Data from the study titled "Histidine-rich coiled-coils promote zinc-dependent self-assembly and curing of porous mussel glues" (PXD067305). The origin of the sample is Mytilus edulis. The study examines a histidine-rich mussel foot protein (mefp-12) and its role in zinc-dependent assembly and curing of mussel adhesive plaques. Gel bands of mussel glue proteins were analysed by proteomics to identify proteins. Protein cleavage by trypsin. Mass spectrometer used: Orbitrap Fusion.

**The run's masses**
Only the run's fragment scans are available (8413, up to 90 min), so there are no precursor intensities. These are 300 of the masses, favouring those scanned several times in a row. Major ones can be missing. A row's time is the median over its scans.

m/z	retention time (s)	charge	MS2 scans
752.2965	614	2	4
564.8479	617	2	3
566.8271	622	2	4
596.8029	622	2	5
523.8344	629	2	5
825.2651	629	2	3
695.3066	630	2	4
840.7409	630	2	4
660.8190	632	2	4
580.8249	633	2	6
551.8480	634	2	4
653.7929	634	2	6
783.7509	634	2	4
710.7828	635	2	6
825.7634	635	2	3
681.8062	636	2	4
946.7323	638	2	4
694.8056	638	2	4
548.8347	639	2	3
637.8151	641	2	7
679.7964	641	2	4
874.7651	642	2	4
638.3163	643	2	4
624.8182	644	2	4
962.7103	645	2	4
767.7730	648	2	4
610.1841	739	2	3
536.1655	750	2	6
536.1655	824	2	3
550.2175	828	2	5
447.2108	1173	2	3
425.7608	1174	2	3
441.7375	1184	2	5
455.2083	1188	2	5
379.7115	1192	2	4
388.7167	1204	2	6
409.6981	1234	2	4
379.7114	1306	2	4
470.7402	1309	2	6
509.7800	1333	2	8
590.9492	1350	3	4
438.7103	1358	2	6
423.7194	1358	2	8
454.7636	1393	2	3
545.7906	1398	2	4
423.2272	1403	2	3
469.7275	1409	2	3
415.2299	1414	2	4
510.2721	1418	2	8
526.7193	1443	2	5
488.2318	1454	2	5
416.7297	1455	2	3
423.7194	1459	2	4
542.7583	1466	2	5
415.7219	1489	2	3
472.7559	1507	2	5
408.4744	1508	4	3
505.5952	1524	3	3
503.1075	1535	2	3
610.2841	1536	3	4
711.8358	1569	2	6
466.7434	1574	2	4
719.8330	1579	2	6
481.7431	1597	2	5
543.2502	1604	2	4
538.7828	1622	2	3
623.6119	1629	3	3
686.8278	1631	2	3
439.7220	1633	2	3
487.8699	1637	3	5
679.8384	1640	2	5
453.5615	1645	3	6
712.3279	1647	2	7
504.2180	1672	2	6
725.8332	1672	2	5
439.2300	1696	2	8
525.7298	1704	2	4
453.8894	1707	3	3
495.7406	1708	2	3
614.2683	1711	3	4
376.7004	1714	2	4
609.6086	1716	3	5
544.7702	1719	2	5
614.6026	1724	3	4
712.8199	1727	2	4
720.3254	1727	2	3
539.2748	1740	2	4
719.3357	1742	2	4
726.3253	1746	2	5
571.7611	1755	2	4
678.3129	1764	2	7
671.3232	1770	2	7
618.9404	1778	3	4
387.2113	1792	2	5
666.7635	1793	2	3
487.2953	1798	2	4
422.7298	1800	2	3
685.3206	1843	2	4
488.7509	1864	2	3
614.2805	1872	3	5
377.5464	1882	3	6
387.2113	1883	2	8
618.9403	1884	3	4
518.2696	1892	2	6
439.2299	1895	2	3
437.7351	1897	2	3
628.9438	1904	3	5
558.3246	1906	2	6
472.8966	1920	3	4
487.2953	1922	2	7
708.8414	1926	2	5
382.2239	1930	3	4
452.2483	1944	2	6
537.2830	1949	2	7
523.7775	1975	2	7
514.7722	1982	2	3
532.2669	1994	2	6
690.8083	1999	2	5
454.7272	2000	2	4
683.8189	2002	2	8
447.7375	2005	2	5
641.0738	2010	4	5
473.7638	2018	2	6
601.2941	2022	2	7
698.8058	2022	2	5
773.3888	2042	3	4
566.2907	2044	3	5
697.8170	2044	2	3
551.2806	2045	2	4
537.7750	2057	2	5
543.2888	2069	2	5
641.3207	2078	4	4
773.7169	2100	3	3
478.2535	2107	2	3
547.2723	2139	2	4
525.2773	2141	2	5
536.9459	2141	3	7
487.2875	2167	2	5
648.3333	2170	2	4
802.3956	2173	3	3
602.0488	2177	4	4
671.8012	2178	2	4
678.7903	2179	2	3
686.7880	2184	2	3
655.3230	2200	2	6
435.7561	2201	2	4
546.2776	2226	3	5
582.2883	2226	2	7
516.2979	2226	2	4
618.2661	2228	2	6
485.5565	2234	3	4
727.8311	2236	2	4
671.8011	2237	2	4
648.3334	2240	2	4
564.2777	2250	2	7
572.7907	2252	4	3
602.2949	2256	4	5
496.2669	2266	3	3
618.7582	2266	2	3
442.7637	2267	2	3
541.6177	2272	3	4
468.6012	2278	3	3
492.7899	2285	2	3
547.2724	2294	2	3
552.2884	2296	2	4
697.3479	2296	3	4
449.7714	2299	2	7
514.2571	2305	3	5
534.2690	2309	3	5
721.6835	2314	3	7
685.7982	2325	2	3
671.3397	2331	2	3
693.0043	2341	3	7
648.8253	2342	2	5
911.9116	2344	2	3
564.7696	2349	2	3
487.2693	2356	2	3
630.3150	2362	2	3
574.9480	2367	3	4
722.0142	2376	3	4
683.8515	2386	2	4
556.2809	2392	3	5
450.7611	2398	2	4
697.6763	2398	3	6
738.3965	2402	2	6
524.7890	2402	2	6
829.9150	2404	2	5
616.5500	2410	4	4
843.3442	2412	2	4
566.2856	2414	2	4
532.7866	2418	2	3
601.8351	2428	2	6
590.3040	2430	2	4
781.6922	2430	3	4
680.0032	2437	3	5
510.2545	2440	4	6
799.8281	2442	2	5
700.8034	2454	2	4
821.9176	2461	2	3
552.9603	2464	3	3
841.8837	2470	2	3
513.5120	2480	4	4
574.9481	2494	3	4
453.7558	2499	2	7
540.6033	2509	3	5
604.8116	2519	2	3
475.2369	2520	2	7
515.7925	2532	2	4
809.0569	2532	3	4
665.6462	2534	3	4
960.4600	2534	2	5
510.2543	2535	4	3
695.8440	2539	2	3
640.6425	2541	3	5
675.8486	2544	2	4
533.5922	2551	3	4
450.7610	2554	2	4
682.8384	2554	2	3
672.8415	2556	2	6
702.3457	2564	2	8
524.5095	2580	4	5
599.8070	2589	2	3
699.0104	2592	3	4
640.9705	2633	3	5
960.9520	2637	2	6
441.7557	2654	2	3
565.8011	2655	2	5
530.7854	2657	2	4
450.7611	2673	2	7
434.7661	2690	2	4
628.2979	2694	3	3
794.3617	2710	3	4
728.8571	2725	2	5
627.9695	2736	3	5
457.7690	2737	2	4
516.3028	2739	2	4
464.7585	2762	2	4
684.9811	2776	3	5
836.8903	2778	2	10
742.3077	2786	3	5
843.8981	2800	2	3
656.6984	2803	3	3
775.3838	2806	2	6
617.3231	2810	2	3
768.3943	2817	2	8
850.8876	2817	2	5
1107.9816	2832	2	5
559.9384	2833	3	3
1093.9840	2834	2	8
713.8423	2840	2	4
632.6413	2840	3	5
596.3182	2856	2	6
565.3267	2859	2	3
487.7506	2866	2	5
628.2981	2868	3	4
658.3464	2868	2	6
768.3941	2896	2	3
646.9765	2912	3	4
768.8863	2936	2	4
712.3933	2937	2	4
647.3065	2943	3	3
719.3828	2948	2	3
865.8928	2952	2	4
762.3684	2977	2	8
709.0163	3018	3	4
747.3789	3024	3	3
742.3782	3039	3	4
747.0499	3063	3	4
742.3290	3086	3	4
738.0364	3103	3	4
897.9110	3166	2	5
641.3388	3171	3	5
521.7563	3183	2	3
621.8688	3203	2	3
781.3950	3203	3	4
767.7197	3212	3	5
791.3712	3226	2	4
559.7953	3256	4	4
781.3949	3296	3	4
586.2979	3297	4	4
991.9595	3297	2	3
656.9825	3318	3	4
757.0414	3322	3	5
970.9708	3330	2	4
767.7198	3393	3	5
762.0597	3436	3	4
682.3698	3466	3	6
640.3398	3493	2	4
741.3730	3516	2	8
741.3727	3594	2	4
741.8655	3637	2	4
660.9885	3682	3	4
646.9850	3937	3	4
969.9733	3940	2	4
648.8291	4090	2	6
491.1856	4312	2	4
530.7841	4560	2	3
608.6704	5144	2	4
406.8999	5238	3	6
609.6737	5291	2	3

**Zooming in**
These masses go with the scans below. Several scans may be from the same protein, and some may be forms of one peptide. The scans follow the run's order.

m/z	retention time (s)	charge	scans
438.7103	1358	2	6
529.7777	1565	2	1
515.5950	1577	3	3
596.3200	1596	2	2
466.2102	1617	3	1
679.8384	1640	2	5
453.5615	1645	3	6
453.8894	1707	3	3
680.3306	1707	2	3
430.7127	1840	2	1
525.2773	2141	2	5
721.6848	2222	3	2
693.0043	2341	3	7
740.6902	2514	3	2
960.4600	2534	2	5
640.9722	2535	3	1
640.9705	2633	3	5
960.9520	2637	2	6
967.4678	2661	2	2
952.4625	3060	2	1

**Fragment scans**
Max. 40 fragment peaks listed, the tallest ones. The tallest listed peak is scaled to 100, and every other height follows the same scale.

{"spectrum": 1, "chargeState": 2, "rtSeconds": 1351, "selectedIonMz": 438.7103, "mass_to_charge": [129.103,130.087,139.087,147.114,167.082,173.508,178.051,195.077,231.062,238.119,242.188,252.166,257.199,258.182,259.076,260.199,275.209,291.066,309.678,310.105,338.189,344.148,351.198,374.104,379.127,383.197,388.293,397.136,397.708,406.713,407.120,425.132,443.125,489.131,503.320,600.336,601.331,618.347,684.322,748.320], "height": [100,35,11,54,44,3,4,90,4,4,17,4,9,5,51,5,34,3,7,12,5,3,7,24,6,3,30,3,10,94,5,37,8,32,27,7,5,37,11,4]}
What each peak is: {"147.114": "y1 +K", "275.209": "y2 +K", "388.293": "y3 +L", "503.320": "y4 +D", "252.166": "y4(2+)", "618.347": "y5 +D", "309.678": "y5(2+)", "383.197": "y6(2+) +M(+15.99)", "259.076": "b2 +(-17.03)-QM(+15.99)", "374.104": "b3 +D", "489.131": "b4 +D", "129.103": "y1-H2O", "130.087": "y1-NH3", "257.199": "y2-H2O", "258.182": "y2-NH3", "600.336": "y5-H2O", "351.198": "y6-CH4SO(2+)", "195.077": "b2-CH4SO", "310.105": "b3-CH4SO", "425.132": "b4-CH4SO", "406.713": "prec-CH4SO(2+)", "231.062": "internal DD", "242.188": "internal LK", "344.148": "internal DDL"}
Sequence: (-17.03)-QM(+15.99)DDLKK, 99%
From: Uncharacterized protein (MEDL_48358, A0A8S3TQ41)

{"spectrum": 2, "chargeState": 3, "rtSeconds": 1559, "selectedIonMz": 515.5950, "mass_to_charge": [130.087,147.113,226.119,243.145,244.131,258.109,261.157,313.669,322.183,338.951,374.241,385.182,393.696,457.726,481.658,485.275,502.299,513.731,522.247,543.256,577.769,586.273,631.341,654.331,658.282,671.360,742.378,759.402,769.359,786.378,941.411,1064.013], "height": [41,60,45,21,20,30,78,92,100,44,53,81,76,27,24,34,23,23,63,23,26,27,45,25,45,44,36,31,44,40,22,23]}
What each peak is: {"147.113": "y1 +K", "261.157": "y2 +N", "374.241": "y3 +I", "502.299": "y4 +Q", "631.341": "y5 +E", "759.402": "y6 +Q", "671.360": "b5", "786.378": "b6 +D", "393.696": "b6(2+)", "457.726": "b7(2+) +Q", "522.247": "b8(2+) +E", "586.273": "b9(2+) +Q", "130.087": "y1-NH3", "243.145": "y2-H2O", "244.131": "y2-NH3", "485.275": "y4-NH3", "742.378": "y6-NH3", "654.331": "b5-NH3", "769.359": "b6-NH3", "385.182": "b6-NH3(2+)", "513.731": "b8-NH3(2+)", "577.769": "b9-NH3(2+)", "258.109": "internal QE"}
Sequence: K(+58.01)YHAIDQEQINK, 70%; alternatively other, 30%
From: Uncharacterized protein (MEDL_48358, A0A8S3TQ41), if the peptide is right

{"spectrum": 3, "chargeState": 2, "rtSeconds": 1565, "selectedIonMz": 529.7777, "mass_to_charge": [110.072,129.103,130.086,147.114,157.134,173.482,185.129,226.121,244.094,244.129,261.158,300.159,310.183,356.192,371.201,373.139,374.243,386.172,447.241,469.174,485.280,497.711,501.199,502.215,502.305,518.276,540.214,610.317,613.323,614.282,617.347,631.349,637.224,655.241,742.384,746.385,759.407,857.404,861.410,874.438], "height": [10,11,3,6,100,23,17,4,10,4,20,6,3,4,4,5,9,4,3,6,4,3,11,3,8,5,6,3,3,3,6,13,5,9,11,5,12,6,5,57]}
What each peak is: {"147.114": "y1 +K", "261.158": "y2 +N", "374.243": "y3 +I", "502.305": "y4 +Q", "631.349": "y5 +E", "759.407": "y6 +Q", "874.438": "y7 +D", "185.129": "b2 +AI", "300.159": "b3 +D", "129.103": "y1-H2O", "130.086": "y1-NH3", "244.129": "y2-NH3", "485.280": "y4-NH3", "742.384": "y6-NH3", "371.201": "y6-H2O(2+)", "857.404": "y7-NH3", "157.134": "a2", "244.094": "internal DQ", "373.139": "internal DQE", "386.172": "internal QEQ", "501.199": "internal DQEQ"}
Sequence: AIDQEQINK, 99%
From: Uncharacterized protein (MEDL_48358, A0A8S3TQ41)

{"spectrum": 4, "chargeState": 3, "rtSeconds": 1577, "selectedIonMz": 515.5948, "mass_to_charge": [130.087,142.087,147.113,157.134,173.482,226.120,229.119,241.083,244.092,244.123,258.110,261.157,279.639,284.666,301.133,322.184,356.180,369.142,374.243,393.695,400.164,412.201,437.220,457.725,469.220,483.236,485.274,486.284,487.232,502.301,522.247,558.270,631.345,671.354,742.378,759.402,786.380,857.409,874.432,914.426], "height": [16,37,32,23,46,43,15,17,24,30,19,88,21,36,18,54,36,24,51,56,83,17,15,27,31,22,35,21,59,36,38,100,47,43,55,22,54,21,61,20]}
Against scan 3, the neutral mass is about 486.22 Da heavier. Shared peaks include scan 3's y1, y2, y3, y4, y5, y6 and y7. Shifted by that mass: scan 3's b2 to 671.354 (b5 here), b3 to 786.380 (b6 here).
What each peak is: {"147.113": "y1 +K", "261.157": "y2 +N", "374.243": "y3 +I", "502.301": "y4 +Q", "631.345": "y5 +E", "759.402": "y6 +Q", "874.432": "y7 +D", "487.232": "b3 +K(+58.01)YH", "244.123": "b3(2+)", "558.270": "b4 +A", "279.639": "b4(2+)", "671.354": "b5 +I", "786.380": "b6 +D", "393.695": "b6(2+)", "457.725": "b7(2+) +Q", "522.247": "b8(2+) +E", "130.087": "y1-NH3", "485.274": "y4-NH3", "742.378": "y6-NH3", "857.409": "y7-NH3", "469.220": "b3-H2O", "229.119": "internal ID", "244.092": "internal DQ", "258.110": "internal QE", "301.133": "internal YH", "437.220": "internal HAID"}
Sequence: K(+58.01)YHAIDQEQINK, 70%; alternatively other, 30%
From: Uncharacterized protein (MEDL_48358, A0A8S3TQ41), if the peptide is right

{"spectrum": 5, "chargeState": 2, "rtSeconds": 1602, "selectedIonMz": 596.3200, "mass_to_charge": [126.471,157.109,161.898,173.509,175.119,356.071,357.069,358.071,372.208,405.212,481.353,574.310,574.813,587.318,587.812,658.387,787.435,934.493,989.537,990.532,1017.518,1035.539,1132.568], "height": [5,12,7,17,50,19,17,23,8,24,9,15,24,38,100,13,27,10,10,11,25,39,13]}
What each peak is: {"175.119": "y1 +R", "405.212": "y3 +TE", "934.493": "y8", "1035.539": "y9 +T", "658.387": "b6", "787.435": "b7 +E", "1017.518": "b9 +TE", "157.109": "y1-H2O", "989.537": "a9", "587.318": "prec-H2O(2+)", "587.812": "prec-NH3(2+)", "990.532": "a9 13C"}
Sequence: RTISSLETER, 90%
From: Uncharacterized protein (MEDL_48358, A0A8S3TQ41)

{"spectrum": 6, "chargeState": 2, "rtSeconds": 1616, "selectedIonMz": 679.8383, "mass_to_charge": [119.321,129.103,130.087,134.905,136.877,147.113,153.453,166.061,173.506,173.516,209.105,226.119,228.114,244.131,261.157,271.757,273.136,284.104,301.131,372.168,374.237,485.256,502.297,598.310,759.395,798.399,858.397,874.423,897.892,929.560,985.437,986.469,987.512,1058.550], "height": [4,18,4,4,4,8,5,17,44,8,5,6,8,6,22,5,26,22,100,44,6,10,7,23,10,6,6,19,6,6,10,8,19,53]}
Relative to scan 3, the neutral mass is about 300.12 Da heavier. Recurring here: scan 3's y1, y2, y3, y4, y6 and y7. Moved by the same mass: scan 3's b2 to 485.256 (b4 here).
What each peak is: {"147.113": "y1 +K", "261.157": "y2 +N", "374.237": "y3 +I", "502.297": "y4 +Q", "759.395": "y6 +QE", "874.423": "y7 +D", "987.512": "y8 +I", "1058.550": "y9 +A", "598.310": "y10(2+) +H", "301.131": "b2 +YH", "372.168": "b3 +A", "485.256": "b4 +I", "985.437": "b8", "129.103": "y1-H2O", "130.087": "y1-NH3", "244.131": "y2-NH3", "273.136": "a2", "209.105": "internal HA"}
Sequence: YHAIDQEQINK, 99%
From: Uncharacterized protein (MEDL_48358, A0A8S3TQ41)

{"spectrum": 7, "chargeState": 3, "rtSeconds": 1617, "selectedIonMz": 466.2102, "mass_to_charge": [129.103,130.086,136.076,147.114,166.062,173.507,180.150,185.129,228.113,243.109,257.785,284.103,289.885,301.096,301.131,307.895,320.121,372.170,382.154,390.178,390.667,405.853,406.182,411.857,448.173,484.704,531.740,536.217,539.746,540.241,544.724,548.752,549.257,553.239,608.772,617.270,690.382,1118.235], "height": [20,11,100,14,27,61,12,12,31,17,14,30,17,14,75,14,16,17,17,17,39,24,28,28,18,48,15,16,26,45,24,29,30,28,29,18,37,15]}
Against scan 6, this peptide measures about 37.95 Da heavier. Shared peaks include that scan's b2, b3 and y1. Shifted by that mass, divided by the ion's charge: scan 6's y10(2+) to 617.270.
What each peak is: {"147.114": "y1 +K", "548.752": "y9(2+)", "617.270": "y10(2+) +H", "411.857": "y10(3+)", "301.131": "b2 +YH", "372.170": "b3 +A", "448.173": "b7(2+)", "129.103": "y1-H2O", "130.086": "y1-NH3", "539.746": "y9-H2O(2+)", "540.241": "y9-NH3(2+)", "608.772": "y10-NH3(2+)", "136.076": "imm(Y)", "549.257": "y9(2+) 13C"}
Sequence: YHAIDQEQINK + a calcium ion in place of two protons (+37.947 Da) (site open), 90%
From: Uncharacterized protein (MEDL_48358, A0A8S3TQ41)

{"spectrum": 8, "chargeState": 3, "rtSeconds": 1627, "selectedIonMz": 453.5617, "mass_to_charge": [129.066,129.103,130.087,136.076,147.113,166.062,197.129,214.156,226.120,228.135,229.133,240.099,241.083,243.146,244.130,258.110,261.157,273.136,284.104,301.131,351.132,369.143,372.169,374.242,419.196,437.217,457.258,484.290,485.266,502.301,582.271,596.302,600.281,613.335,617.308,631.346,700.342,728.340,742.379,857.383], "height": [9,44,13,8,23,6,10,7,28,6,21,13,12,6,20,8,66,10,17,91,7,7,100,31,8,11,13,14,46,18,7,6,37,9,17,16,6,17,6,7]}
The same neutral mass as scan 6, at another charge and at about the same time. Recurring here: scan 6's b2, b3, y1, y2, y3 and y4.
What each peak is: {"147.113": "y1 +K", "261.157": "y2 +N", "374.242": "y3 +I", "502.301": "y4 +Q", "631.346": "y5 +E", "301.131": "b2 +YH", "372.169": "b3 +A", "600.281": "b5 +ID", "728.340": "b6 +Q", "857.383": "b7 +E", "129.103": "y1-H2O", "130.087": "y1-NH3", "243.146": "y2-H2O", "244.130": "y2-NH3", "484.290": "y4-H2O", "613.335": "y5-H2O", "742.379": "y6-NH3", "582.271": "b5-H2O", "273.136": "a2", "700.342": "a6", "228.135": "internal IN", "240.099": "internal QE-H2O", "258.110": "internal QE", "437.217": "internal HAID", "136.076": "imm(Y)"}
Sequence: YHAIDQEQINK, 99%
From: Uncharacterized protein (MEDL_48358, A0A8S3TQ41)

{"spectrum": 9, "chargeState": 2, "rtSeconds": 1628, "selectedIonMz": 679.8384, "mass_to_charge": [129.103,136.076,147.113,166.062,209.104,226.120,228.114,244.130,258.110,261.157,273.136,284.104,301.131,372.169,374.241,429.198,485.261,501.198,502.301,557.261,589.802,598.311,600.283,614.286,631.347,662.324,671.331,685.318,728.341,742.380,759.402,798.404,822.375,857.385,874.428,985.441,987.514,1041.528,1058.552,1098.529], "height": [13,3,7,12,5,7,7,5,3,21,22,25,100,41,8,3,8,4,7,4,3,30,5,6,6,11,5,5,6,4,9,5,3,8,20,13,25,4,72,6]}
The same precursor as scan 6 and at about the same time. Recurring here: that scan's y2, y3, y4, y6, y7, y8, y9 and y10(2+).
What each peak is: {"147.113": "y1 +K", "261.157": "y2 +N", "374.241": "y3 +I", "502.301": "y4 +Q", "631.347": "y5 +E", "759.402": "y6 +Q", "874.428": "y7 +D", "987.514": "y8 +I", "1058.552": "y9 +A", "598.311": "y10(2+) +H", "301.131": "b2 +YH", "372.169": "b3 +A", "600.283": "b5 +ID", "728.341": "b6 +Q", "857.385": "b7 +E", "429.198": "b7(2+)", "985.441": "b8 +Q", "1098.529": "b9 +I", "129.103": "y1-H2O", "244.130": "y2-NH3", "742.380": "y6-NH3", "485.261": "y8-H2O(2+)", "1041.528": "y9-NH3", "589.802": "y10-NH3(2+)", "273.136": "a2", "671.331": "prec-NH3(2+)", "209.104": "internal HA", "258.110": "internal QE", "501.198": "internal DQEQ", "136.076": "imm(Y)"}
Sequence: YHAIDQEQINK, 99%
From: Uncharacterized protein (MEDL_48358, A0A8S3TQ41)

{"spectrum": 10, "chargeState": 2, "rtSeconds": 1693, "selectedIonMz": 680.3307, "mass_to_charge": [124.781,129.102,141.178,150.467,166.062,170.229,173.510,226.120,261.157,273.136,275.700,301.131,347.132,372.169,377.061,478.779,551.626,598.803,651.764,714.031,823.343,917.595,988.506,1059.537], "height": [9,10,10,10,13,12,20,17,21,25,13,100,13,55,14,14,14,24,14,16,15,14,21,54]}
What each peak is: {"261.157": "y2 +NK", "988.506": "y8", "1059.537": "y9 +A", "598.803": "y10(2+) +H", "301.131": "b2 +YH", "372.169": "b3 +A", "129.102": "y1-H2O", "273.136": "a2"}
Sequence: YHAIDQ(+0.98)EQINK, 45%; alternatively YHAIDQEQ(+0.98)INK, 35%; alternatively other, 20%
From: Uncharacterized protein (MEDL_48358, A0A8S3TQ41), if the peptide is right

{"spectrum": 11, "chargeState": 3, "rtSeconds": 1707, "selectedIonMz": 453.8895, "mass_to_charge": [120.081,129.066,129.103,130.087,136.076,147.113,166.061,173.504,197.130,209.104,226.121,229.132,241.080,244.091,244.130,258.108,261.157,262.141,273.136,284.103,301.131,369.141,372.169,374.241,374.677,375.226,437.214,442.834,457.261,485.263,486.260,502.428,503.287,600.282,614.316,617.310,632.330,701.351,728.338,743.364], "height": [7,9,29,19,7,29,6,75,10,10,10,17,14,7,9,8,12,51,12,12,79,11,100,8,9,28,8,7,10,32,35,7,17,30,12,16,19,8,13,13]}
Against scan 8, this peptide measures about 0.98 Da heavier. The peaks in common include scan 8's b2, b3, b5, b6 and y1. Moved by the same mass: scan 8's y2 to 262.141, y3 to 375.226, y4 to 503.287, y5 to 632.330.
What each peak is: {"147.113": "y1 +K", "262.141": "y2 +N(+0.98)", "375.226": "y3 +I", "503.287": "y4 +Q", "632.330": "y5 +E", "301.131": "b2 +YH", "372.169": "b3 +A", "600.282": "b5 +ID", "728.338": "b6 +Q", "129.103": "y1-H2O", "130.087": "y1-NH3", "244.130": "y2-H2O", "486.260": "y4-NH3", "614.316": "y5-H2O", "743.364": "y6-NH3", "273.136": "a2", "209.104": "internal HA", "258.108": "internal QE", "437.214": "internal HAID", "136.076": "imm(Y)"}
Sequence: YHAIDQEQIN(+0.98)K, 75%; alternatively YHAIDQEQ(+0.98)INK, 20%
From: Uncharacterized protein (MEDL_48358, A0A8S3TQ41)

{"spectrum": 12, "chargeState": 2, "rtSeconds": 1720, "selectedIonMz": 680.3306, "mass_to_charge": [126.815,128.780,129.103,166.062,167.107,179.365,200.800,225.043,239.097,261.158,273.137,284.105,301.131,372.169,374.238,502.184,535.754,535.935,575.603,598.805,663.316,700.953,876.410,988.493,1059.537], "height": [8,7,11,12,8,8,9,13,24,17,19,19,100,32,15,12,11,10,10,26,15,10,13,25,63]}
What each peak is: {"261.158": "y2 +NK", "374.238": "y3 +I", "988.493": "y8", "1059.537": "y9 +A", "598.805": "y10(2+) +H", "301.131": "b2 +YH", "372.169": "b3 +A", "129.103": "y1-H2O", "273.137": "a2", "502.184": "internal DQ(+0.98)EQ"}
Sequence: YHAIDQ(+0.98)EQINK, 50%; alternatively YHAIDQEQ(+0.98)INK, 45%
From: Uncharacterized protein (MEDL_48358, A0A8S3TQ41)

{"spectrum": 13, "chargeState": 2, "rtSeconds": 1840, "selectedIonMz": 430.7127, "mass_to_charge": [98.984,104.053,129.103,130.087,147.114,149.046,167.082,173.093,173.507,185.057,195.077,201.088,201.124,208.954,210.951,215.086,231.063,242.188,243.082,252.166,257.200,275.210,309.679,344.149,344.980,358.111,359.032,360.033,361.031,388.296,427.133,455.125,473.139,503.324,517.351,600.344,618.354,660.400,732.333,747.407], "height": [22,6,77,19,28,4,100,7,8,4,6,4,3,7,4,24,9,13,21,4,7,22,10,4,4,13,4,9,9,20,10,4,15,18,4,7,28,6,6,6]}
Relative to scan 1, the neutral mass is about 16.00 Da lighter. Recurring here: that scan's y1, y2, y3, y4, y4(2+), y5 and y5(2+). Shifted by that mass: scan 1's b2 to 243.082, b3 to 358.111, b4 to 473.139.
What each peak is: {"147.114": "y1 +K", "275.210": "y2 +K", "388.296": "y3 +L", "503.324": "y4 +D", "252.166": "y4(2+)", "618.354": "y5 +D", "309.679": "y5(2+)", "243.082": "b2 +(-17.03)-QM", "358.111": "b3 +D", "473.139": "b4 +D", "129.103": "y1-H2O", "130.087": "y1-NH3", "257.200": "y2-H2O", "600.344": "y5-H2O", "455.125": "b4-H2O", "215.086": "a2", "231.063": "internal DD", "242.188": "internal LK", "344.149": "internal DDL", "104.053": "imm(M)"}
Sequence: (-17.03)-QMDDLKK, 99%
From: Uncharacterized protein (MEDL_48358, A0A8S3TQ41)

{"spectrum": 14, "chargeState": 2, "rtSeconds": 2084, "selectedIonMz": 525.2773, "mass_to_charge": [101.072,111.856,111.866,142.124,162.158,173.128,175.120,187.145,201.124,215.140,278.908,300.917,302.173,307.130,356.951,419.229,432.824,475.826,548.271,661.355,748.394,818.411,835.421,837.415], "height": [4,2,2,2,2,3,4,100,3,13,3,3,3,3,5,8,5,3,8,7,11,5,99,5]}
What each peak is: {"175.120": "y1 +R", "419.229": "y3 +TE(+14.02)", "548.271": "y4 +E", "661.355": "y5 +L", "748.394": "y6 +S", "835.421": "y7 +S", "215.140": "b2 +TI", "302.173": "b3 +S", "187.145": "a2", "173.128": "internal IS-CO", "201.124": "internal IS"}
Sequence: TISSLETE(+14.02)R, 85%; alternatively other, 15%
From: Uncharacterized protein (MEDL_48358, A0A8S3TQ41)

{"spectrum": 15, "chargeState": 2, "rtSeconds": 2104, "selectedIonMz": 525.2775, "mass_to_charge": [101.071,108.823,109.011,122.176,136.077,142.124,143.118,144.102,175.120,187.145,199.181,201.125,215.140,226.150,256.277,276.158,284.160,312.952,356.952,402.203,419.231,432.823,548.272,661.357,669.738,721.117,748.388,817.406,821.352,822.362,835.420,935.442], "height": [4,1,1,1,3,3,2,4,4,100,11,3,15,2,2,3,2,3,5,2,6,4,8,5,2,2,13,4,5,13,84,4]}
The same precursor as scan 14 and at about the same time. Recurring here: that scan's b2, y1, y3, y4, y5, y6 and y7.
What each peak is: {"175.120": "y1 +R", "419.231": "y3 +TE(+14.02)", "548.272": "y4 +E", "661.357": "y5 +L", "748.388": "y6 +S", "835.420": "y7 +S", "215.140": "b2 +TI", "402.203": "y3-NH3", "817.406": "y7-H2O", "284.160": "b3-H2O", "187.145": "a2", "201.125": "internal IS"}
Sequence: TISSLETE(+14.02)R, 85%; alternatively other, 15%
From: Uncharacterized protein (MEDL_48358, A0A8S3TQ41)

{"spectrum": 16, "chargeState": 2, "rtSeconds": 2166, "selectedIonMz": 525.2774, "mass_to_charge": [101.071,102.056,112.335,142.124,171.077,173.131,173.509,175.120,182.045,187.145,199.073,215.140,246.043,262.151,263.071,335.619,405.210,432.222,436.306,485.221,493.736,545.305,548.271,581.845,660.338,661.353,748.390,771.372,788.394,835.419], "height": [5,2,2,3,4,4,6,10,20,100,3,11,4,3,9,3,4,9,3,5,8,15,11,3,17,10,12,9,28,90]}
Same precursor as scan 14. A modification may sit on another residue here, which would move the fragments between the two sites. Shared peaks include scan 14's b2, y1, y4, y5, y6 and y7.
What each peak is: {"175.120": "y1 +R", "405.210": "y3 +TE", "548.271": "y4 +E(+14.02)", "661.353": "y5 +L", "748.390": "y6 +S", "835.419": "y7 +S", "215.140": "b2 +TI", "187.145": "a2", "102.056": "imm(E)"}
Sequence: TISSLE(+14.02)TER, 85%; alternatively other, 15%
From: Uncharacterized protein (MEDL_48358, A0A8S3TQ41)

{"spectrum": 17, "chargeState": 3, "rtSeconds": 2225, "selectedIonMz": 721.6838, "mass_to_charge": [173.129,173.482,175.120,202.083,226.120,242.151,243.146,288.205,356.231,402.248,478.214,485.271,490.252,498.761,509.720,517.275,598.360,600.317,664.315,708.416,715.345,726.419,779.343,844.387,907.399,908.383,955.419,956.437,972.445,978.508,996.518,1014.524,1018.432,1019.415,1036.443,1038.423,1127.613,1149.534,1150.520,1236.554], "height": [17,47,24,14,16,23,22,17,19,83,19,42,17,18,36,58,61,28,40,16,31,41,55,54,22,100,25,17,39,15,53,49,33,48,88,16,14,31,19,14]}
What each peak is: {"175.120": "y1 +R", "288.205": "y2 +L", "402.248": "y3 +N", "517.275": "y4 +N(+0.98)", "664.315": "y5 +M(+15.99)", "779.343": "y6 +D", "908.383": "y7 +E", "1036.443": "y8 +Q", "1149.534": "y9 +I", "1236.554": "y10 +S", "243.146": "b2 +NK", "356.231": "b3 +L", "485.271": "b4 +E", "598.360": "b5 +I", "726.419": "b6 +Q", "1014.524": "b9 +NSS", "1127.613": "b10 +I", "600.317": "y5-CH4SO", "715.345": "y6-CH4SO", "844.387": "y7-CH4SO", "972.445": "y8-CH4SO", "1018.432": "y8-H2O", "1019.415": "y8-NH3", "509.720": "y8-H2O(2+)", "226.120": "b2-NH3", "996.518": "b9-H2O", "498.761": "b9-H2O(2+)", "202.083": "internal NS", "242.151": "internal IQ"}
Sequence: NKLEIQNSSIQEDM(+15.99)N(+0.98)NLR, 85%; alternatively NKLEIQNSSIQEDM(+15.99)NN(+0.98)LR, 10%
From: Uncharacterized protein (MEDL_48358, A0A8S3TQ41)

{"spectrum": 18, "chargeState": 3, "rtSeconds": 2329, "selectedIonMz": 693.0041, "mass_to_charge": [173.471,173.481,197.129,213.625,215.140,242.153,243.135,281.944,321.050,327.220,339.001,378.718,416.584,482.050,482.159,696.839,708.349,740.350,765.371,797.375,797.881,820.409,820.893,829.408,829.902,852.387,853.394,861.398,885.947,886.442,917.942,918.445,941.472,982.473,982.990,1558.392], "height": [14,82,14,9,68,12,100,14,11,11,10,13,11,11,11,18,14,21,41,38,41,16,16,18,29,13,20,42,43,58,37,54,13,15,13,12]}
What each peak is: {"820.409": "y6", "696.839": "y11(2+)", "740.350": "y12(2+) +S", "797.375": "y13(2+) +N", "861.398": "y14(2+) +Q", "917.942": "y15(2+) +I", "982.473": "y16(2+) +E", "243.135": "b2 +LE", "708.349": "y12-CH4SO(2+)", "765.371": "y13-CH4SO(2+)", "852.387": "y14-H2O(2+)", "885.947": "y15-CH4SO(2+)", "215.140": "a2", "797.881": "y13(2+) 13C", "886.442": "y15-CH4SO(2+) 13C", "918.445": "y15(2+) 13C"}
Sequence: LEIQNSSIQEDM(+15.99)N(+0.98)NLRR, 40%; alternatively LEIQNSSIQEDM(+15.99)NN(+0.98)LRR, 35%; alternatively LEIQNSSIQ(+0.98)EDM(+15.99)NNLRR, 10%; alternatively other, 15%
From: Uncharacterized protein (MEDL_48358, A0A8S3TQ41)

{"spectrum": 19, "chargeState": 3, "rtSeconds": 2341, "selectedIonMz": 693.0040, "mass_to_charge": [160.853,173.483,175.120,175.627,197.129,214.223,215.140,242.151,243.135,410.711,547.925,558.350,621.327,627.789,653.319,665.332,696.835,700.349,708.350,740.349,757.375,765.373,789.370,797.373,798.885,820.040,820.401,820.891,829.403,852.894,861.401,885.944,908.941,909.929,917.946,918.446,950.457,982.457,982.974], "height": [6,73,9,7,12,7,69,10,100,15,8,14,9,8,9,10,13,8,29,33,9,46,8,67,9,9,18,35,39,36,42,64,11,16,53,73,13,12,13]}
What each peak is: {"175.120": "y1 +R", "558.350": "y4 +NLR", "410.711": "y6(2+) +M(+15.99)N(+0.98)", "653.319": "y10(2+)", "696.835": "y11(2+) +S", "740.349": "y12(2+) +S", "797.373": "y13(2+) +N", "861.401": "y14(2+) +Q", "917.946": "y15(2+) +I", "982.457": "y16(2+) +E", "243.135": "b2 +LE", "708.350": "y12-CH4SO(2+)", "765.373": "y13-CH4SO(2+)", "829.403": "y14-CH4SO(2+)", "852.894": "y14-NH3(2+)", "885.944": "y15-CH4SO(2+)", "908.941": "y15-H2O(2+)", "215.140": "a2", "242.151": "internal IQ", "918.446": "y15(2+) 13C"}
Sequence: LEIQNSSIQEDM(+15.99)N(+0.98)NLRR, 85%; alternatively LEIQNSSIQEDM(+15.99)NN(+0.98)LRR, 10%
From: Uncharacterized protein (MEDL_48358, A0A8S3TQ41)

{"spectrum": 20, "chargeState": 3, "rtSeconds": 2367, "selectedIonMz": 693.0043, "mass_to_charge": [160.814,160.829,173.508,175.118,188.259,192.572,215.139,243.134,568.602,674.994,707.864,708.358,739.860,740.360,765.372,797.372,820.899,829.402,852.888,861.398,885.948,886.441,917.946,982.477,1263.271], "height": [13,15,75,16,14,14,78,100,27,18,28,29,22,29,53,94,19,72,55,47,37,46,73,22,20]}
What each peak is: {"175.118": "y1 +R", "739.860": "y12(2+)", "797.372": "y13(2+) +N(+0.98)", "861.398": "y14(2+) +Q", "917.946": "y15(2+) +I", "982.477": "y16(2+) +E", "243.134": "b2 +LE", "886.441": "b8", "765.372": "y13-CH4SO(2+)", "829.402": "y14-CH4SO(2+)", "852.888": "y14-NH3(2+)", "885.948": "y15-CH4SO(2+)", "215.139": "a2", "740.360": "y12(2+) 13C"}
Sequence: LEIQN(+0.98)SSIQEDM(+15.99)NNLRR, 40%; alternatively LEIQNSSIQEDM(+15.99)N(+0.98)NLRR, 15%; alternatively LEIQNSSIQEDM(+15.99)NN(+0.98)LRR, 15%; alternatively LEIQNSSIQ(+0.98)EDM(+15.99)NNLRR, 10%; alternatively other, 20%
From: Uncharacterized protein (MEDL_48358, A0A8S3TQ41)

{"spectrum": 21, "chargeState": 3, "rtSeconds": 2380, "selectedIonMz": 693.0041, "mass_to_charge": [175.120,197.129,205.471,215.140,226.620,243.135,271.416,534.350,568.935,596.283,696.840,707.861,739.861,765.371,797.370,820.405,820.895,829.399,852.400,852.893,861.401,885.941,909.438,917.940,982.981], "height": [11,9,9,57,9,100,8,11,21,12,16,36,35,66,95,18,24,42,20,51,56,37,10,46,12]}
Same precursor as scan 19. A modification may sit on another residue here, which would move the fragments between the two sites. Shared peaks include scan 19's b2, y1, y13(2+), y14(2+) and y15(2+).
What each peak is: {"175.120": "y1 +R", "596.283": "y9(2+)", "739.861": "y12(2+) +SSI", "797.370": "y13(2+) +N(+0.98)", "861.401": "y14(2+) +Q", "917.940": "y15(2+) +I", "243.135": "b2 +LE", "707.861": "y12-CH4SO(2+)", "765.371": "y13-CH4SO(2+)", "829.399": "y14-CH4SO(2+)", "852.400": "y14-H2O(2+)", "852.893": "y14-NH3(2+)", "885.941": "y15-CH4SO(2+)", "909.438": "y15-NH3(2+)", "215.140": "a2"}
Sequence: LEIQN(+0.98)SSIQEDM(+15.99)NNLRR, 70%; alternatively LEIQNSSIQEDM(+15.99)N(+0.98)NLRR, 10%; alternatively LEIQNSSIQEDM(+15.99)NN(+0.98)LRR, 5%; alternatively other, 15%
From: Uncharacterized protein (MEDL_48358, A0A8S3TQ41)

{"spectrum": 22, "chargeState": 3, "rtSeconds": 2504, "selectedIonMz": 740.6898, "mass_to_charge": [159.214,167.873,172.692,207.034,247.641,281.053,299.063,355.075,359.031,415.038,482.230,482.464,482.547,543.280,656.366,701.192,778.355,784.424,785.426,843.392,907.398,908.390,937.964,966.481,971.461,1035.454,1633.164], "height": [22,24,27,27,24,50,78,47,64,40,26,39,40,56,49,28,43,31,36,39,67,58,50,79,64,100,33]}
What each peak is: {"778.355": "y6", "907.398": "y7 +E", "1035.454": "y8 +Q", "543.280": "b4", "656.366": "b5 +I", "784.424": "b6 +Q", "971.461": "y8-CH4SO"}
Sequence: NK(+58.01)LEIQNSSIQEDM(+15.99)NNLR, 35%; alternatively other, 65%
From: Uncharacterized protein (MEDL_48358, A0A8S3TQ41), if the peptide is right

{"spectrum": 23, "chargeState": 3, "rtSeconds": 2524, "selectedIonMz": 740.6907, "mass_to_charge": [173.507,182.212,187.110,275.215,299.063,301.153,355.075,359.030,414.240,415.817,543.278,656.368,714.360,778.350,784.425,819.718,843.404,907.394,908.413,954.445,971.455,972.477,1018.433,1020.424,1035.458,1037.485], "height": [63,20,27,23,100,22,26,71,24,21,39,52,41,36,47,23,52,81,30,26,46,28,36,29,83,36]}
What each peak is: {"778.350": "y6", "907.394": "y7 +E", "1035.458": "y8 +Q", "301.153": "b2 +NK(+58.01)", "414.240": "b3 +L", "543.278": "b4 +E", "656.368": "b5 +I", "784.425": "b6 +Q", "714.360": "y6-CH4SO", "843.404": "y7-CH4SO", "971.455": "y8-CH4SO", "1018.433": "y8-NH3"}
Sequence: NK(+58.01)LEIQNSSIQEDM(+15.99)NNLR, 40%; alternatively other, 60%
From: Uncharacterized protein (MEDL_48358, A0A8S3TQ41), if the peptide is right

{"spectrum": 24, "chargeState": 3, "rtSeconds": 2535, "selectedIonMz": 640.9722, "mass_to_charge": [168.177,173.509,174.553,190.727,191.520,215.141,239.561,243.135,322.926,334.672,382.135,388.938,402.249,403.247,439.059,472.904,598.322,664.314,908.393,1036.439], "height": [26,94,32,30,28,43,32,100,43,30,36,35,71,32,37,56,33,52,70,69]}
Against scan 17, the neutral mass is about 242.13 Da lighter. Recurring here: that scan's y3, y5, y7 and y8. Shifted by that mass: that scan's b4 to 243.135 (b2 here).
What each peak is: {"402.249": "y3 +NLR", "664.314": "y5 +M(+15.99)N(+0.98)", "908.393": "y7 +ED", "1036.439": "y8 +Q", "243.135": "b2 +LE", "598.322": "b5 +IQN", "215.141": "a2"}
Sequence: LEIQNSSIQEDM(+15.99)N(+0.98)NLR, 85%; alternatively other, 15%
From: Uncharacterized protein (MEDL_48358, A0A8S3TQ41)

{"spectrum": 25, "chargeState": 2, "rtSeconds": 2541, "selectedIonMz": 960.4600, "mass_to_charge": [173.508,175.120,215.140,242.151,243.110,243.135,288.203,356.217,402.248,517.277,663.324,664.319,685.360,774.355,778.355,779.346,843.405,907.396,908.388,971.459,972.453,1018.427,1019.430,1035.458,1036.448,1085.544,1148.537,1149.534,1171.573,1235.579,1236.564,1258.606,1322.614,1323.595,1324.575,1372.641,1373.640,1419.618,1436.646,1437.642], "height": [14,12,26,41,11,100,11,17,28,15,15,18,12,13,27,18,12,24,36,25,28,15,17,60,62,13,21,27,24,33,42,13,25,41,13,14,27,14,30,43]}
Relative to scan 24, this peptide measures about 0.99 Da lighter. The peaks in common include scan 24's b2 and y3. Moved by the same mass: that scan's y5 to 663.324, y7 to 907.396, y8 to 1035.458.
What each peak is: {"175.120": "y1 +R", "288.203": "y2 +L", "402.248": "y3 +N", "663.324": "y5 +M(+15.99)N", "778.355": "y6 +D", "907.396": "y7 +E", "1035.458": "y8 +Q", "1148.537": "y9 +I", "1235.579": "y10 +S", "1322.614": "y11 +S", "1436.646": "y12 +N", "243.135": "b2 +LE", "356.217": "b3 +I", "685.360": "b6 +QNS", "843.405": "y7-CH4SO", "971.459": "y8-CH4SO", "1018.427": "y8-NH3", "1171.573": "y10-CH4SO", "1258.606": "y11-CH4SO", "1419.618": "y12-NH3", "774.355": "y13-NH3(2+)", "215.140": "a2", "242.151": "internal IQ", "243.110": "internal QN", "1019.430": "y8-NH3 13C", "1149.534": "y9 13C", "1437.642": "y12 13C"}
Sequence: LEIQNSSIQEDM(+15.99)NNLR, 99%
From: Uncharacterized protein (MEDL_48358, A0A8S3TQ41)

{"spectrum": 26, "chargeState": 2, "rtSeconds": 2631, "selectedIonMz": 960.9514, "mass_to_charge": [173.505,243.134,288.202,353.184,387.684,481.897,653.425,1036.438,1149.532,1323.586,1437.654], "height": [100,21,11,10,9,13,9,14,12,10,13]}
Relative to scan 25, this peptide measures about 0.98 Da heavier. Shared peaks include scan 25's b2 and y2. Moved by the same mass: that scan's y8 to 1036.438, y9 to 1149.532, y11 to 1323.586, y12 to 1437.654.
What each peak is: {"288.202": "y2 +LR", "1036.438": "y8", "1149.532": "y9 +I", "1323.586": "y11 +SS", "1437.654": "y12 +N", "243.134": "b2 +LE"}
Sequence: LEIQNSSIQEDM(+15.99)NN(+0.98)LR, 55%; alternatively LEIQNSSIQEDM(+15.99)N(+0.98)NLR, 20%; alternatively LEIQNSSIQ(+0.98)EDM(+15.99)NNLR, 15%
From: Uncharacterized protein (MEDL_48358, A0A8S3TQ41)

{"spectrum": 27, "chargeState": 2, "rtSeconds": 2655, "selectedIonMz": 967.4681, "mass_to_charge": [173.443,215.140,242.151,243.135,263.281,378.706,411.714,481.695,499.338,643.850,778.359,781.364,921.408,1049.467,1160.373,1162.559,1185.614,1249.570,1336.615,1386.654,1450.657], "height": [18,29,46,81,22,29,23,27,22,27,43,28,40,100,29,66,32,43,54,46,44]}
Relative to scan 25, the neutral mass is about 14.02 Da heavier. Shared peaks include that scan's b2 and y6. Shifted by that mass: scan 25's y7 to 921.408, y8 to 1049.467, y9 to 1162.559, y10 to 1249.570, y11 to 1336.615.
What each peak is: {"778.359": "y6", "921.408": "y7 +E(+14.02)", "1049.467": "y8 +Q", "1162.559": "y9 +I", "1249.570": "y10 +S", "1336.615": "y11 +S", "1450.657": "y12 +N", "243.135": "b2 +LE", "1386.654": "y12-CH4SO", "781.364": "y13-NH3(2+)", "215.140": "a2", "242.151": "internal IQ"}
Sequence: LEIQNSSIQE(+14.02)DM(+15.99)NNLR, 85%; alternatively other, 15%
From: Uncharacterized protein (MEDL_48358, A0A8S3TQ41)

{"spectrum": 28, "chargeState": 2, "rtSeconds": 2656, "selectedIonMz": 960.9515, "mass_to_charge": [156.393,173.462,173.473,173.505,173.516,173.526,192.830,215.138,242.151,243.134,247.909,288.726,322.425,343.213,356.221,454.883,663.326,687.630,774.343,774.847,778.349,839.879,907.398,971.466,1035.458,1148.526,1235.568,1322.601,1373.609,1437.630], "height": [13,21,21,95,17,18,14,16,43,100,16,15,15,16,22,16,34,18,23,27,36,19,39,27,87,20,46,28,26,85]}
Relative to scan 25, the neutral mass is about 0.98 Da heavier. Shared peaks include scan 25's b3, y5, y6, y7, y8, y9, y10 and y11. Moved by the same mass: that scan's y12 to 1437.630.
What each peak is: {"663.326": "y5", "778.349": "y6 +D", "907.398": "y7 +E", "1035.458": "y8 +Q", "1148.526": "y9 +I", "1235.568": "y10 +S", "1322.601": "y11 +S", "1437.630": "y12 +N(+0.98)", "839.879": "y14(2+) +IQ", "243.134": "b2 +LE", "356.221": "b3 +I", "774.343": "y13-H2O(2+)", "774.847": "y13-NH3(2+)", "215.138": "a2", "242.151": "internal IQ"}
Sequence: LEIQN(+0.98)SSIQEDM(+15.99)NNLR, 90%
From: Uncharacterized protein (MEDL_48358, A0A8S3TQ41)

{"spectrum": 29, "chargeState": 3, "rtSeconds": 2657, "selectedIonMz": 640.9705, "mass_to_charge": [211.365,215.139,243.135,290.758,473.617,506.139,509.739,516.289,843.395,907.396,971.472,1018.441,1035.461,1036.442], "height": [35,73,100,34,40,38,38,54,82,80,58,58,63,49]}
The same neutral mass as scan 28, at another charge and at about the same time. Recurring here: that scan's b2, y7 and y8.
What each peak is: {"516.289": "y4", "907.396": "y7 +EDM(+15.99)", "1035.461": "y8 +Q", "243.135": "b2 +LE", "843.395": "y7-CH4SO", "1018.441": "y8-NH3", "215.139": "a2"}
Sequence: LEIQN(+0.98)SSIQEDM(+15.99)NNLR, 55%; alternatively LEIQ(+0.98)NSSIQEDM(+15.99)NNLR, 15%; alternatively LEIQNSSIQ(+0.98)EDM(+15.99)NNLR, 10%; alternatively other, 20%
From: Uncharacterized protein (MEDL_48358, A0A8S3TQ41), if the peptide is right

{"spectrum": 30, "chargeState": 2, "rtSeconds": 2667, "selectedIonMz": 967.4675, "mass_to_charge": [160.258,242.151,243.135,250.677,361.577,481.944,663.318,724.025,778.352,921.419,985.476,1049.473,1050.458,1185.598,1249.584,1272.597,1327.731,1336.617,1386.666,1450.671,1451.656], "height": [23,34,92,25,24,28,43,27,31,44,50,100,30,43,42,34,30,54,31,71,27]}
Same precursor as scan 27 and at about the same time. The peaks in common include that scan's b2, y6, y7, y8, y10, y11 and y12.
What each peak is: {"663.318": "y5", "778.352": "y6 +D", "921.419": "y7 +E(+14.02)", "1049.473": "y8 +Q", "1249.584": "y10 +SI", "1336.617": "y11 +S", "1450.671": "y12 +N", "243.135": "b2 +LE", "985.476": "y8-CH4SO", "1386.666": "y12-CH4SO", "242.151": "internal IQ"}
Sequence: LEIQNSSIQE(+14.02)DM(+15.99)NNLR, 90%
From: Uncharacterized protein (MEDL_48358, A0A8S3TQ41)

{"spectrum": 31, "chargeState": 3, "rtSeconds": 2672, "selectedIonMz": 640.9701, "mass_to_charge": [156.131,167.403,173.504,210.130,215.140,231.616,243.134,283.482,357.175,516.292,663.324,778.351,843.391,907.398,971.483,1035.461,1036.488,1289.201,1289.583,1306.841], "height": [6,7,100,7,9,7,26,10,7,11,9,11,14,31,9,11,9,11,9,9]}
The same neutral mass as scan 28, in a different charge state and at about the same time. The peaks in common include scan 28's b2, y5, y6, y7 and y8.
What each peak is: {"516.292": "y4", "663.324": "y5 +M(+15.99)", "778.351": "y6 +D", "907.398": "y7 +E", "1035.461": "y8 +Q", "243.134": "b2 +LE", "215.140": "a2", "357.175": "internal IQN(+0.98)"}
Sequence: LEIQN(+0.98)SSIQEDM(+15.99)NNLR, 70%; alternatively LEIQ(+0.98)NSSIQEDM(+15.99)NNLR, 15%; alternatively other, 15%
From: Uncharacterized protein (MEDL_48358, A0A8S3TQ41)

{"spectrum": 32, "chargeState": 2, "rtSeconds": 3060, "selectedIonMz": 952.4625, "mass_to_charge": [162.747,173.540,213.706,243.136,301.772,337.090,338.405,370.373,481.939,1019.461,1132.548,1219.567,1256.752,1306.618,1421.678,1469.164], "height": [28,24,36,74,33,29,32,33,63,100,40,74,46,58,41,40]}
Compared with scan 25, this peptide measures about 16.00 Da lighter. The peaks in common include that scan's b2. Moved by the same mass: scan 25's y8 to 1019.461, y9 to 1132.548, y10 to 1219.567, y11 to 1306.618.
What each peak is: {"1019.461": "y8", "1132.548": "y9 +I", "1219.567": "y10 +S", "1306.618": "y11 +S", "243.136": "b2 +LE"}
Sequence: LEIQNSSIQEDMNNLR, 90%
From: Uncharacterized protein (MEDL_48358, A0A8S3TQ41)

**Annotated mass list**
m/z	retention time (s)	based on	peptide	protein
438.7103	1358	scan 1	(-17.03)-QM(+15.99)DDLKK	Uncharacterized protein (A0A8S3TQ41)
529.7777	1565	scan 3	AIDQEQINK	Uncharacterized protein (A0A8S3TQ41)
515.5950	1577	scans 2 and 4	K(+58.01)YHAIDQEQINK (uncertain)	Uncharacterized protein (A0A8S3TQ41), if the peptide is right
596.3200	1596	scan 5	RTISSLETER	Uncharacterized protein (A0A8S3TQ41)
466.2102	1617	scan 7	YHAIDQEQINK, carrying a calcium ion in place of two protons (+37.947 Da) at an undetermined site	Uncharacterized protein (A0A8S3TQ41)
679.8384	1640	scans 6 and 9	YHAIDQEQINK	Uncharacterized protein (A0A8S3TQ41)
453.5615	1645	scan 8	YHAIDQEQINK	Uncharacterized protein (A0A8S3TQ41)
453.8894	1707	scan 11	YHAIDQEQIN(+0.98)K (site uncertain)	Uncharacterized protein (A0A8S3TQ41)
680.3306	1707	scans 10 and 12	YHAIDQ(+0.98)EQINK (site uncertain)	Uncharacterized protein (A0A8S3TQ41)
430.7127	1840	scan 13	(-17.03)-QMDDLKK	Uncharacterized protein (A0A8S3TQ41)
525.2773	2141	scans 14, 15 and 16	TISSLETE(+14.02)R	Uncharacterized protein (A0A8S3TQ41)
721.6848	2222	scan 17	NKLEIQNSSIQEDM(+15.99)N(+0.98)NLR (site uncertain)	Uncharacterized protein (A0A8S3TQ41)
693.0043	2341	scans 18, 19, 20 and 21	LEIQNSSIQEDM(+15.99)N(+0.98)NLRR (site uncertain)	Uncharacterized protein (A0A8S3TQ41)
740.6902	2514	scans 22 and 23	NK(+58.01)LEIQNSSIQEDM(+15.99)NNLR (only a guess)	Uncharacterized protein (A0A8S3TQ41), if the peptide is right
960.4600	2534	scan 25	LEIQNSSIQEDM(+15.99)NNLR	Uncharacterized protein (A0A8S3TQ41)
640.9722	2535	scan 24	LEIQNSSIQEDM(+15.99)N(+0.98)NLR	Uncharacterized protein (A0A8S3TQ41)
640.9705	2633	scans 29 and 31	LEIQN(+0.98)SSIQEDM(+15.99)NNLR (uncertain)	Uncharacterized protein (A0A8S3TQ41)
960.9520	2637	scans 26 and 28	LEIQN(+0.98)SSIQEDM(+15.99)NNLR	Uncharacterized protein (A0A8S3TQ41)
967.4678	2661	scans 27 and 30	LEIQNSSIQE(+14.02)DM(+15.99)NNLR	Uncharacterized protein (A0A8S3TQ41)
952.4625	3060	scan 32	LEIQNSSIQEDMNNLR	Uncharacterized protein (A0A8S3TQ41)

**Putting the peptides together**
- Scans 1, 3, 5, 6, 7, 8, 9, 11, 12, 13, 14, 15, 16, 17, 18, 19, 20, 21, 24, 25, 26, 27, 28, 30, 31 and 32: 8 peptides of Uncharacterized protein (MEDL_48358, A0A8S3TQ41). These scans cover residues 176-212 and 229-238 of its 1320 residues. Scans 2, 4, 10, 22, 23 and 29 may belong here too.